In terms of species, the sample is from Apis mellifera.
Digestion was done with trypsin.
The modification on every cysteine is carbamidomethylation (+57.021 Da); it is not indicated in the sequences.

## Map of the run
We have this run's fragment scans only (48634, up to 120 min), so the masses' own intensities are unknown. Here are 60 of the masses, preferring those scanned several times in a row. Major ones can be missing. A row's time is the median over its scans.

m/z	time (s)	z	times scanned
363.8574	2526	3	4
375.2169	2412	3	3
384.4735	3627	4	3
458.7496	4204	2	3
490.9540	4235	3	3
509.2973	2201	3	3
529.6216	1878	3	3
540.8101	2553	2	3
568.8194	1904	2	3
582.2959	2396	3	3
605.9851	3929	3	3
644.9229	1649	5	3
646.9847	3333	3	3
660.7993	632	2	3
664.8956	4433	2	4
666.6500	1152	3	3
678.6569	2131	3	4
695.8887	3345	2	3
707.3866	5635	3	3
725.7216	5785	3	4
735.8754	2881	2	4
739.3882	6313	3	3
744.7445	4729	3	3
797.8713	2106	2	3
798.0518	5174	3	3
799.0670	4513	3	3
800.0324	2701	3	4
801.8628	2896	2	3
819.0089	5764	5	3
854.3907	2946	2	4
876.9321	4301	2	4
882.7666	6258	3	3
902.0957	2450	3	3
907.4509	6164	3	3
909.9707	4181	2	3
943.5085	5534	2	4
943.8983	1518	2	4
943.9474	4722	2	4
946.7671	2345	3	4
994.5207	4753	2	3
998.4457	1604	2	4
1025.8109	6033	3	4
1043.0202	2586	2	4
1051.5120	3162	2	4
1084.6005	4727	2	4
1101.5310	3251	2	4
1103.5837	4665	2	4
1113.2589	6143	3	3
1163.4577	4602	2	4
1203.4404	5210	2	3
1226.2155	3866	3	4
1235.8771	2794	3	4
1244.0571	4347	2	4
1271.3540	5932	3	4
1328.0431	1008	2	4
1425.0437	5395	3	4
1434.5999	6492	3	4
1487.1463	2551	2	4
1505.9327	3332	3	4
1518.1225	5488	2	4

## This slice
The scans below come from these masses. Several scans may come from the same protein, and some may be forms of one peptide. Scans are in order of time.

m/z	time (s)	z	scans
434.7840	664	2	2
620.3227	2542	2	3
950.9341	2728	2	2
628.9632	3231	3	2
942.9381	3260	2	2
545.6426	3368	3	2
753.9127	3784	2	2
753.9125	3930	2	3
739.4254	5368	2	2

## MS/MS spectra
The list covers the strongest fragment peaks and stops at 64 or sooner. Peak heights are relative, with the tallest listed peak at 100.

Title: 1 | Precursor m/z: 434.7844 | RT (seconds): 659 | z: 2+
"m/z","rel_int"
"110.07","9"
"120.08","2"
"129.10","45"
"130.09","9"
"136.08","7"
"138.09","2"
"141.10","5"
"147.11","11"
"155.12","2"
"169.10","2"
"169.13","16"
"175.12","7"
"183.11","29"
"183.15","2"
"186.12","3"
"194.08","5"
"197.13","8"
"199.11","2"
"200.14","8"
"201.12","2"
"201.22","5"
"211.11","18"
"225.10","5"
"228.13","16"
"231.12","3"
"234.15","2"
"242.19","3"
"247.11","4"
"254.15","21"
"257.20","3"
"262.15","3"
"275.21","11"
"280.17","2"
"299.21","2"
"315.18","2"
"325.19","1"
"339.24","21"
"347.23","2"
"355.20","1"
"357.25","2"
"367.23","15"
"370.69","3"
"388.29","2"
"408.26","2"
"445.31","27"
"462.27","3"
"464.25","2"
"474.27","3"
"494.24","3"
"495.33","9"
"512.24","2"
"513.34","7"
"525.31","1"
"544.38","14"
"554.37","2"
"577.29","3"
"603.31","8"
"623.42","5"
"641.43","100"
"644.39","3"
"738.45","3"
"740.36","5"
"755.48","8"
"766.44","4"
Top candidate: LNPVGLKK (confident)
Protein: Uncharacterized protein LOC413056 (LOC413056, A0A7M7MY60)
Explained peaks: 147.11 -> y1 +K | 275.21 -> y2 +K | 388.29 -> y3 +L | 445.31 -> y4 +G | 544.38 -> y5 +V | 641.43 -> y6 +P | 755.48 -> y7 +N | 228.13 -> b2 +LN | 325.19 -> b3 +P | 129.10 -> y1-18 | 130.09 -> y1-17 | 257.20 -> y2-18 | 738.45 -> y7-17 | 211.11 -> b2-17 | 464.25 -> b5-17 | 200.14 -> a2 | 169.13 -> int. PV-28 | 197.13 -> int. PV | 242.19 -> int. LK | 254.15 -> int. PVG | 299.21 -> int. GLK | 367.23 -> int. PVGL | 495.33 -> int. PVGLK

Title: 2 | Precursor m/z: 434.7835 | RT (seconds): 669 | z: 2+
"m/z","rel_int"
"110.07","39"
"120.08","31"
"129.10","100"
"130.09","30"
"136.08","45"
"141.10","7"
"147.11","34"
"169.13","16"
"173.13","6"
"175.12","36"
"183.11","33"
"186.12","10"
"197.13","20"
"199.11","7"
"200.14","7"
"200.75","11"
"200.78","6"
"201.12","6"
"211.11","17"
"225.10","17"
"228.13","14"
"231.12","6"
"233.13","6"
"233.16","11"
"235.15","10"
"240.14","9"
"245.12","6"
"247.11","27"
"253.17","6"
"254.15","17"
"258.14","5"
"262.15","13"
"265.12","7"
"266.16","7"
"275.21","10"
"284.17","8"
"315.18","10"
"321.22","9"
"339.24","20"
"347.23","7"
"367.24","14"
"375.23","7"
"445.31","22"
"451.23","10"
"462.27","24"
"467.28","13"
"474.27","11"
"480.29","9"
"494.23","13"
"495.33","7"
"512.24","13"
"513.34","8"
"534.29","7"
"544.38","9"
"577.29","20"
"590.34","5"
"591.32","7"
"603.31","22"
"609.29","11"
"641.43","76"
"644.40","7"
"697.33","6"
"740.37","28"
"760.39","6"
The same precursor as scan 1 and at about the same time. Shared peaks include that scan's b2, y1, y2, y4, y5 and y6.
Top candidate: LNPVGLKK (confident)
Protein: Uncharacterized protein LOC413056 (LOC413056, A0A7M7MY60)
Explained peaks: 147.11 -> y1 +K | 275.21 -> y2 +K | 445.31 -> y4 +GL | 544.38 -> y5 +V | 641.43 -> y6 +P | 321.22 -> y6(2+) | 228.13 -> b2 +LN | 129.10 -> y1-18 | 130.09 -> y1-17 | 211.11 -> b2-17 | 200.14 -> a2 | 254.15 -> int. PVG | 367.24 -> int. PVGL | 495.33 -> int. PVGLK

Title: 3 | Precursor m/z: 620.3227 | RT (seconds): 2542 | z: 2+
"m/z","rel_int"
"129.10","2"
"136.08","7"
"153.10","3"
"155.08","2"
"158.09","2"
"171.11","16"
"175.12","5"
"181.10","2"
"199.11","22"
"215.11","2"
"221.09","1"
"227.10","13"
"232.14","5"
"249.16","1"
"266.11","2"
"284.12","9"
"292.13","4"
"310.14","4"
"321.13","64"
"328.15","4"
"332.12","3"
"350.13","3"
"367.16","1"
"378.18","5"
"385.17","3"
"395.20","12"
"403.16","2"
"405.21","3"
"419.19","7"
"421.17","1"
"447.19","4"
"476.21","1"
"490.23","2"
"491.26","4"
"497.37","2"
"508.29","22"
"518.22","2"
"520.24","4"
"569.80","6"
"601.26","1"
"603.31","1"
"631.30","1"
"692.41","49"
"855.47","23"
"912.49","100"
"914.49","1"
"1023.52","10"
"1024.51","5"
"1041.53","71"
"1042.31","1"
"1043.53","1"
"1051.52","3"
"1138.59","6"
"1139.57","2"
Top candidate: TPEGYAILYGR (confident)
Protein: Uncharacterized protein LOC413056 (LOC413056, A0A7M7MY60)
Explained peaks: 175.12 -> y1 +R | 232.14 -> y2 +G | 395.20 -> y3 +Y | 508.29 -> y4 +L | 692.41 -> y6 +AI | 855.47 -> y7 +Y | 912.49 -> y8 +G | 1041.53 -> y9 +E | 1138.59 -> y10 +P | 569.80 -> y10(2+) | 199.11 -> b2 +TP | 328.15 -> b3 +E | 385.17 -> b4 +G | 158.09 -> y1-17 | 215.11 -> y2-17 | 378.18 -> y3-17 | 491.26 -> y4-17 | 1023.52 -> y9-18 | 1024.51 -> y9-17 | 181.10 -> b2-18 | 310.14 -> b3-18 | 367.16 -> b4-18 | 601.26 -> b6-18 | 171.11 -> a2 | 221.09 -> int. GY | 227.10 -> int. PE | 266.11 -> int. PEG-18 | 284.12 -> int. PEG | 292.13 -> int. GYA | 332.12 -> int. EGY-18 | 350.13 -> int. EGY | 405.21 -> int. GYAI | 421.17 -> int. EGYA | 447.19 -> int. PEGY | 518.22 -> int. PEGYA | 631.30 -> int. PEGYAI | 136.08 -> Imm-Y

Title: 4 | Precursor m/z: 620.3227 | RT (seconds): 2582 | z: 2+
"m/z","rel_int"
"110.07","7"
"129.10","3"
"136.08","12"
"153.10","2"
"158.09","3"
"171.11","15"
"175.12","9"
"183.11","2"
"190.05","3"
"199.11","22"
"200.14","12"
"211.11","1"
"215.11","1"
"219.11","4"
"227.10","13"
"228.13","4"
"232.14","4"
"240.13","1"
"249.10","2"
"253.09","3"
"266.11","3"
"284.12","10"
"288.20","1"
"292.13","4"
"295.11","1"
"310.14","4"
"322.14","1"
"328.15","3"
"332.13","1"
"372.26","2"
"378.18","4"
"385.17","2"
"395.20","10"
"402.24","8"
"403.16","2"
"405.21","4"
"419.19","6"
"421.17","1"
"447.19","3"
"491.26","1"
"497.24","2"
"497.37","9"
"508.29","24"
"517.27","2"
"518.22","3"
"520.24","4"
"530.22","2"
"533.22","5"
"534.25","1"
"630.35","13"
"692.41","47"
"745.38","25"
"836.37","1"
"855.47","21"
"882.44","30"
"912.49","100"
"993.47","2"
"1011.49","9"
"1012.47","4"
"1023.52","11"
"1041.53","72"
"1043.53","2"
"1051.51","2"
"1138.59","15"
The same precursor as scan 3. Recurring here: that scan's y2, y3, y4, y6, y7, y8, y9 and y10.
Top candidate: TPEGYAILYGR (confident)
Protein: Uncharacterized protein LOC413056 (LOC413056, A0A7M7MY60)
Explained peaks: 175.12 -> y1 +R | 232.14 -> y2 +G | 395.20 -> y3 +Y | 508.29 -> y4 +L | 692.41 -> y6 +AI | 855.47 -> y7 +Y | 912.49 -> y8 +G | 1041.53 -> y9 +E | 1138.59 -> y10 +P | 199.11 -> b2 +TP | 328.15 -> b3 +E | 385.17 -> b4 +G | 158.09 -> y1-17 | 215.11 -> y2-17 | 378.18 -> y3-17 | 491.26 -> y4-17 | 1023.52 -> y9-18 | 310.14 -> b3-18 | 530.22 -> b5-18 | 171.11 -> a2 | 227.10 -> int. PE | 266.11 -> int. PEG-18 | 284.12 -> int. PEG | 292.13 -> int. GYA | 405.21 -> int. GYAI | 421.17 -> int. EGYA | 447.19 -> int. PEGY | 518.22 -> int. PEGYA | 136.08 -> Imm-Y

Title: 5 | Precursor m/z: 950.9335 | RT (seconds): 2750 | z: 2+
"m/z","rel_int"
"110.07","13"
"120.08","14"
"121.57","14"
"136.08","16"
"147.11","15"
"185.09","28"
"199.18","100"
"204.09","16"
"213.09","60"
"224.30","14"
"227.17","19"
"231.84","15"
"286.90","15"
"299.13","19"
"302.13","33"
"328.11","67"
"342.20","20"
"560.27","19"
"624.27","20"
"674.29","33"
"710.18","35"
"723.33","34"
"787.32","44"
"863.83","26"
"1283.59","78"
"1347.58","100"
Top candidate: LIDPDPSNYVYNDTM(ox)K (probable)
Protein: Uncharacterized protein LOC413056 (LOC413056, A0A7M7MY60)
Explained peaks: 147.11 -> y1 +K | 624.27 -> y5 | 787.32 -> y6 +Y | 1347.58 -> y11 | 674.29 -> y11(2+) | 227.17 -> b2 +LI | 342.20 -> b3 +D | 723.33 -> y6-64 | 1283.59 -> y11-64 | 199.18 -> a2 | 185.09 -> int. PS | 213.09 -> int. DP | 299.13 -> int. PSN | 328.11 -> int. DPD | 136.08 -> Imm-Y

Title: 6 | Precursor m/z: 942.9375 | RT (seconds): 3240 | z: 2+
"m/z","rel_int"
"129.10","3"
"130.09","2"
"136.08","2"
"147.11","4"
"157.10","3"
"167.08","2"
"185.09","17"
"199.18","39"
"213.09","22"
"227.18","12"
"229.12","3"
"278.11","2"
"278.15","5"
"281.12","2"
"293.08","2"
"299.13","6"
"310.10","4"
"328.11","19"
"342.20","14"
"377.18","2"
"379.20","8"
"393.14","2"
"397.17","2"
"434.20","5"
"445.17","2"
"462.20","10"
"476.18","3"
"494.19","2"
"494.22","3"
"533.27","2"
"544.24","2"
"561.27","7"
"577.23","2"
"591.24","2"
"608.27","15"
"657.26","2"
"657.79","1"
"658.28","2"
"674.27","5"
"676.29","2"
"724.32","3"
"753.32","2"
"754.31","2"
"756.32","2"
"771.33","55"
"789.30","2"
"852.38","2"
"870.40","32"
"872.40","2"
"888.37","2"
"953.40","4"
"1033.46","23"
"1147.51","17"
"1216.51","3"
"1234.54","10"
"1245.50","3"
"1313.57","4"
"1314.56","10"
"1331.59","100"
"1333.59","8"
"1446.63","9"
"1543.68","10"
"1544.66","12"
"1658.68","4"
Relative to scan 5, this peptide measures about 15.99 Da lighter. Recurring here: that scan's b2, b3 and y1. Moved by the same mass: that scan's y5 to 608.27, y6 to 771.33, y11 to 1331.59.
Top candidate: LIDPDPSNYVYNDTMK (confident)
Protein: Uncharacterized protein LOC413056 (LOC413056, A0A7M7MY60)
Explained peaks: 147.11 -> y1 +K | 278.15 -> y2 +M | 379.20 -> y3 +T | 494.22 -> y4 +D | 608.27 -> y5 +N | 771.33 -> y6 +Y | 870.40 -> y7 +V | 1033.46 -> y8 +Y | 1147.51 -> y9 +N | 1234.54 -> y10 +S | 1331.59 -> y11 +P | 1446.63 -> y12 +D | 1543.68 -> y13 +P | 227.18 -> b2 +LI | 342.20 -> b3 +D | 129.10 -> y1-18 | 130.09 -> y1-17 | 591.24 -> y5-17 | 753.32 -> y6-18 | 754.31 -> y6-17 | 1313.57 -> y11-18 | 1314.56 -> y11-17 | 657.79 -> y11-17(2+) | 199.18 -> a2 | 157.10 -> int. PS-28 | 167.08 -> int. PS-18 | 185.09 -> int. PS | 213.09 -> int. DP | 229.12 -> int. ID | 278.11 -> int. NY | 281.12 -> int. PSN-18 | 299.13 -> int. PSN | 328.11 -> int. DPD | 377.18 -> int. NYV | 393.14 -> int. YND | 397.17 -> int. PDPS | 462.20 -> int. PSNY | 561.27 -> int. PSNYV | 136.08 -> Imm-Y

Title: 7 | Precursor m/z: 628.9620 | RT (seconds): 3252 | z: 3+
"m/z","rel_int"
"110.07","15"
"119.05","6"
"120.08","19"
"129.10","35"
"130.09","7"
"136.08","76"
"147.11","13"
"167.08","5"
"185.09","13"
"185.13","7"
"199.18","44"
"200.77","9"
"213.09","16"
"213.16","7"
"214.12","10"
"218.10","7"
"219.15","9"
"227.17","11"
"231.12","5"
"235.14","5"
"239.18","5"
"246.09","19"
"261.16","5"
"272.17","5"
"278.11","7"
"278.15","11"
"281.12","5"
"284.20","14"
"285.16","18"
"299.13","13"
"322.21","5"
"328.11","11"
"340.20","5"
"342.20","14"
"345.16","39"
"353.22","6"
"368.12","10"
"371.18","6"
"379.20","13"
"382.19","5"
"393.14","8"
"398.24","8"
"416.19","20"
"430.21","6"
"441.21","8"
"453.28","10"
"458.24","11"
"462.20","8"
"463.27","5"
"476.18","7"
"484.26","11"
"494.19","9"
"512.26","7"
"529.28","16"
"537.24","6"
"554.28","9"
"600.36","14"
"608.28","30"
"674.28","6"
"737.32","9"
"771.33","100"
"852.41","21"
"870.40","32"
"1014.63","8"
Same neutral mass as scan 6, in a different charge state and at about the same time. The peaks in common include scan 6's b2, b3, y1, y2, y3, y5, y6 and y7.
Top candidate: LIDPDPSNYVYNDTMK (confident)
Protein: Uncharacterized protein LOC413056 (LOC413056, A0A7M7MY60)
Explained peaks: 147.11 -> y1 +K | 278.15 -> y2 +M | 379.20 -> y3 +T | 608.28 -> y5 +ND | 771.33 -> y6 +Y | 870.40 -> y7 +V | 227.17 -> b2 +LI | 342.20 -> b3 +D | 554.28 -> b5 +PD | 852.41 -> b8 +PSN | 129.10 -> y1-18 | 130.09 -> y1-17 | 199.18 -> a2 | 167.08 -> int. PS-18 | 185.09 -> int. PS | 213.09 -> int. DP | 278.11 -> int. NY | 281.12 -> int. PSN-18 | 299.13 -> int. PSN | 393.14 -> int. YND | 462.20 -> int. PSNY | 494.19 -> int. YNDT | 674.28 -> int. PDPSNY | 136.08 -> Imm-Y

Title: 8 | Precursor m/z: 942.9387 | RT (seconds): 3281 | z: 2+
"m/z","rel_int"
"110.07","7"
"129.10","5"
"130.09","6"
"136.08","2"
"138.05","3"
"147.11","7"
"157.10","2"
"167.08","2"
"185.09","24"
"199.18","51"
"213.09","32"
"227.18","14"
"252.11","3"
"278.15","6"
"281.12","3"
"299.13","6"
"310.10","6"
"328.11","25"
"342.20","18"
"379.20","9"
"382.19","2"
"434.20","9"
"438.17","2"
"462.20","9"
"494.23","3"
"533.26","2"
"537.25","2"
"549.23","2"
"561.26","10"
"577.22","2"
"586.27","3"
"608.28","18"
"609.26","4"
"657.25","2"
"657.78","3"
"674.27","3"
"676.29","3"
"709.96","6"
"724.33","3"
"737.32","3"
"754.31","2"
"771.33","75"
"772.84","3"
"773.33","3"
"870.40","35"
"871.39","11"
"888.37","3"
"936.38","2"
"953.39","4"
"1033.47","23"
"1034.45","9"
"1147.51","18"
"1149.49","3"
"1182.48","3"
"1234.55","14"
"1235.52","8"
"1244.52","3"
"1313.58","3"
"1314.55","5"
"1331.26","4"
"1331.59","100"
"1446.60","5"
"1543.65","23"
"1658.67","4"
The same neutral mass as scan 7, at another charge and at about the same time. Recurring here: scan 7's b2, b3, y1, y2, y3, y5, y6 and y7.
Top candidate: LIDPDPSNYVYNDTMK (confident)
Protein: Uncharacterized protein LOC413056 (LOC413056, A0A7M7MY60)
Explained peaks: 147.11 -> y1 +K | 278.15 -> y2 +M | 379.20 -> y3 +T | 494.23 -> y4 +D | 608.28 -> y5 +N | 771.33 -> y6 +Y | 870.40 -> y7 +V | 1033.47 -> y8 +Y | 1147.51 -> y9 +N | 1234.55 -> y10 +S | 1331.59 -> y11 +P | 1446.60 -> y12 +D | 1543.65 -> y13 +P | 227.18 -> b2 +LI | 342.20 -> b3 +D | 129.10 -> y1-18 | 130.09 -> y1-17 | 754.31 -> y6-17 | 609.26 -> y10-17(2+) | 1313.58 -> y11-18 | 1314.55 -> y11-17 | 657.78 -> y11-17(2+) | 199.18 -> a2 | 157.10 -> int. PS-28 | 167.08 -> int. PS-18 | 185.09 -> int. PS | 213.09 -> int. DP | 281.12 -> int. PSN-18 | 299.13 -> int. PSN | 328.11 -> int. DPD | 462.20 -> int. PSNY | 561.26 -> int. PSNYV | 724.33 -> int. PSNYVY | 136.08 -> Imm-Y

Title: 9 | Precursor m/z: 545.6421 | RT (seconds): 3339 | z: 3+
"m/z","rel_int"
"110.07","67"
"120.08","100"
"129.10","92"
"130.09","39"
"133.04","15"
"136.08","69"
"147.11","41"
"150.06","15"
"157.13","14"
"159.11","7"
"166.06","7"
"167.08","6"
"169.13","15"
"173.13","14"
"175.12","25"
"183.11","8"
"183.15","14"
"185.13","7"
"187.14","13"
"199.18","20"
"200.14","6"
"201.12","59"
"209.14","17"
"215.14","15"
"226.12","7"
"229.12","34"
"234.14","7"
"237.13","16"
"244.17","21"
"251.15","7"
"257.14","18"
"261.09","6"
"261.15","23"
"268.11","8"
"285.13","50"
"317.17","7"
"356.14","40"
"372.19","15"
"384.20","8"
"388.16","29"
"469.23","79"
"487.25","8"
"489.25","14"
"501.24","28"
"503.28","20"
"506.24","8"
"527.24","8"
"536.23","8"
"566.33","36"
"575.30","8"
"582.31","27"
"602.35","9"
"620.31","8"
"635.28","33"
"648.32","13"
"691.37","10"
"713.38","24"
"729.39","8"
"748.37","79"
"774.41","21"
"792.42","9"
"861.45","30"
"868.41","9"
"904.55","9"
Top candidate: KSFQTVTIQVLENK (probable)
Protein: Uncharacterized protein LOC413056 (LOC413056, A0A7M7MY60)
Explained peaks: 147.11 -> y1 +K | 261.15 -> y2 +N | 503.28 -> y4 +LE | 602.35 -> y5 +V | 691.37 -> b6 | 792.42 -> b7 +T | 129.10 -> y1-18 | 130.09 -> y1-17 | 372.19 -> y3-18 | 713.38 -> y6-17 | 774.41 -> b7-18 | 120.08 -> Imm-F

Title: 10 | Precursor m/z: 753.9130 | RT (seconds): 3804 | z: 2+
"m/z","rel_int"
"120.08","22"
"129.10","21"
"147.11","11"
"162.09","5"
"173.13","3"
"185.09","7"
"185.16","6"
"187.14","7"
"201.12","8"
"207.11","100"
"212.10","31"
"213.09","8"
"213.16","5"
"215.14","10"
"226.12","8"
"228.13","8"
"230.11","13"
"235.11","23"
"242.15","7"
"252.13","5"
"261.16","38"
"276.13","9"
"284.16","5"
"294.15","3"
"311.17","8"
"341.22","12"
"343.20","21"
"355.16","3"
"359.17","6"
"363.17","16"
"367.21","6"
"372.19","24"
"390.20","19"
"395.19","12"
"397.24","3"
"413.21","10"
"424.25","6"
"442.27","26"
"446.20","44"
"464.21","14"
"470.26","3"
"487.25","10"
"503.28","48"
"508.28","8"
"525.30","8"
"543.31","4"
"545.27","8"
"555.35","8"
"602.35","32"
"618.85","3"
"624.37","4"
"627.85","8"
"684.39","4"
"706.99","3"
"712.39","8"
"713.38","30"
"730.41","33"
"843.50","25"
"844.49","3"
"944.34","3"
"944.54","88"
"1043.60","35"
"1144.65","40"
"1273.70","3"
Compared with scan 9, the neutral mass is about 128.09 Da lighter. Shared peaks include that scan's y1, y2, y4 and y5.
Top candidate: SFQTVTIQVLENK (confident)
Protein: Uncharacterized protein LOC413056 (LOC413056, A0A7M7MY60)
Explained peaks: 147.11 -> y1 +K | 261.16 -> y2 +N | 390.20 -> y3 +E | 503.28 -> y4 +L | 602.35 -> y5 +V | 730.41 -> y6 +Q | 843.50 -> y7 +I | 944.54 -> y8 +T | 1043.60 -> y9 +V | 1144.65 -> y10 +T | 235.11 -> b2 +SF | 363.17 -> b3 +Q | 464.21 -> b4 +T | 129.10 -> y1-18 | 372.19 -> y3-18 | 712.39 -> y6-18 | 713.38 -> y6-17 | 627.85 -> y11-18(2+) | 446.20 -> b4-18 | 545.27 -> b5-18 | 207.11 -> a2 | 173.13 -> int. TV-28 | 185.16 -> int. VL-28 | 187.14 -> int. TI-28 | 201.12 -> int. TV | 212.10 -> int. QT-18 | 213.16 -> int. VL | 215.14 -> int. TI | 228.13 -> int. QV | 230.11 -> int. QT | 242.15 -> int. IQ | 276.13 -> int. FQ | 341.22 -> int. IQV | 343.20 -> int. TIQ | 442.27 -> int. VTIQ | 470.26 -> int. QVLE | 120.08 -> Imm-F

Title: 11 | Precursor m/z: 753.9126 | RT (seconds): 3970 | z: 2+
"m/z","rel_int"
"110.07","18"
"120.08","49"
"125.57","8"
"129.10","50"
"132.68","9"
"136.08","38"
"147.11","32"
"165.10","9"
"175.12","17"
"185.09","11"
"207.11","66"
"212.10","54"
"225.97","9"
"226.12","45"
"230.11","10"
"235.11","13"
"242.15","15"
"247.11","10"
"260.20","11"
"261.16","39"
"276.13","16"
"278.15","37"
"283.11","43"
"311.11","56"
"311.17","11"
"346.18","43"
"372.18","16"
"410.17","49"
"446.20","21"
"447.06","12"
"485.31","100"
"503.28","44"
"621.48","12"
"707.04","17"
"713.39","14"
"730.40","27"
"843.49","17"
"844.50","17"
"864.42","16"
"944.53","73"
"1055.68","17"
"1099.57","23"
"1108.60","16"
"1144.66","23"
The same precursor as scan 10, but 3 min later. The peaks in common include that scan's b2, y1, y2, y4, y6, y7, y8 and y10.
Top candidate: SFQTVTIQVLENK (confident)
Protein: Uncharacterized protein LOC413056 (LOC413056, A0A7M7MY60)
Explained peaks: 147.11 -> y1 +K | 261.16 -> y2 +N | 503.28 -> y4 +LE | 730.40 -> y6 +QV | 843.49 -> y7 +I | 944.53 -> y8 +T | 1144.66 -> y10 +TV | 235.11 -> b2 +SF | 129.10 -> y1-18 | 372.18 -> y3-18 | 713.39 -> y6-17 | 446.20 -> b4-18 | 207.11 -> a2 | 120.08 -> Imm-F

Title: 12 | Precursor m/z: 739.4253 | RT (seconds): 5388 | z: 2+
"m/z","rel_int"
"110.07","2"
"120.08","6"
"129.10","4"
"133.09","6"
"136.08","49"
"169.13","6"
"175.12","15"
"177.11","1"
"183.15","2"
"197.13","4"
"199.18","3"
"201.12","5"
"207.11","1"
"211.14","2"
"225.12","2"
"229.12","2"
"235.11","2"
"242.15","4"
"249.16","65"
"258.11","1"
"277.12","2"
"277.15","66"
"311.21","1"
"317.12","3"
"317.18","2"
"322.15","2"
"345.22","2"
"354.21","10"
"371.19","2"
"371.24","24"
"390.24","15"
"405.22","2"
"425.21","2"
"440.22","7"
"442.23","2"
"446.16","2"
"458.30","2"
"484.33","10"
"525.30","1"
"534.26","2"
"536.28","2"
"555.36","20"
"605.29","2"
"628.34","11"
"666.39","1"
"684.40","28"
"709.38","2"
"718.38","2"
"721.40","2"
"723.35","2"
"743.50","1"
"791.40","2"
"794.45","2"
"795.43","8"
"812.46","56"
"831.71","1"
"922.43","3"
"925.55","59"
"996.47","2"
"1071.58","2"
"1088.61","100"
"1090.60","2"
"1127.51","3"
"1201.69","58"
Top candidate: YLIYLQEALPVR (confident)
Protein: Uncharacterized protein LOC413056 (LOC413056, A0A7M7MY60)
Explained peaks: 175.12 -> y1 +R | 371.24 -> y3 +PV | 484.33 -> y4 +L | 555.36 -> y5 +A | 684.40 -> y6 +E | 812.46 -> y7 +Q | 925.55 -> y8 +L | 1088.61 -> y9 +Y | 1201.69 -> y10 +I | 277.15 -> b2 +YL | 390.24 -> b3 +I | 666.39 -> b5 +YL | 794.45 -> b6 +Q | 354.21 -> y3-17 | 795.43 -> y7-17 | 1071.58 -> y9-17 | 249.16 -> a2 | 169.13 -> int. PV-28 | 183.15 -> int. LP-28 | 197.13 -> int. PV | 211.14 -> int. LP | 242.15 -> int. LQ | 258.11 -> int. QE | 371.19 -> int. LQE | 405.22 -> int. YLQ | 442.23 -> int. LQEA | 534.26 -> int. YLQE | 136.08 -> Imm-Y

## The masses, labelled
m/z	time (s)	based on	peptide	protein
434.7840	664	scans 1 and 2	LNPVGLKK	Uncharacterized protein LOC413056 (A0A7M7MY60)
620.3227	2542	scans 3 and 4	TPEGYAILYGR	Uncharacterized protein LOC413056 (A0A7M7MY60)
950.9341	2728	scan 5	LIDPDPSNYVYNDTM(ox)K	Uncharacterized protein LOC413056 (A0A7M7MY60)
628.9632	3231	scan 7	LIDPDPSNYVYNDTMK	Uncharacterized protein LOC413056 (A0A7M7MY60)
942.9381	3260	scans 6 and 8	LIDPDPSNYVYNDTMK	Uncharacterized protein LOC413056 (A0A7M7MY60)
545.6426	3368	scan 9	KSFQTVTIQVLENK	Uncharacterized protein LOC413056 (A0A7M7MY60)
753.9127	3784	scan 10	SFQTVTIQVLENK	Uncharacterized protein LOC413056 (A0A7M7MY60)
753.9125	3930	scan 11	SFQTVTIQVLENK	Uncharacterized protein LOC413056 (A0A7M7MY60)
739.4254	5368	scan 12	YLIYLQEALPVR	Uncharacterized protein LOC413056 (A0A7M7MY60)

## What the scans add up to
- Scans 1, 2, 3, 4, 5, 6, 7, 8, 9, 10, 11 and 12: 6 peptides of Uncharacterized protein LOC413056 (LOC413056, A0A7M7MY60). These scans cover residues 507-547 and 583-602 of its 717 residues.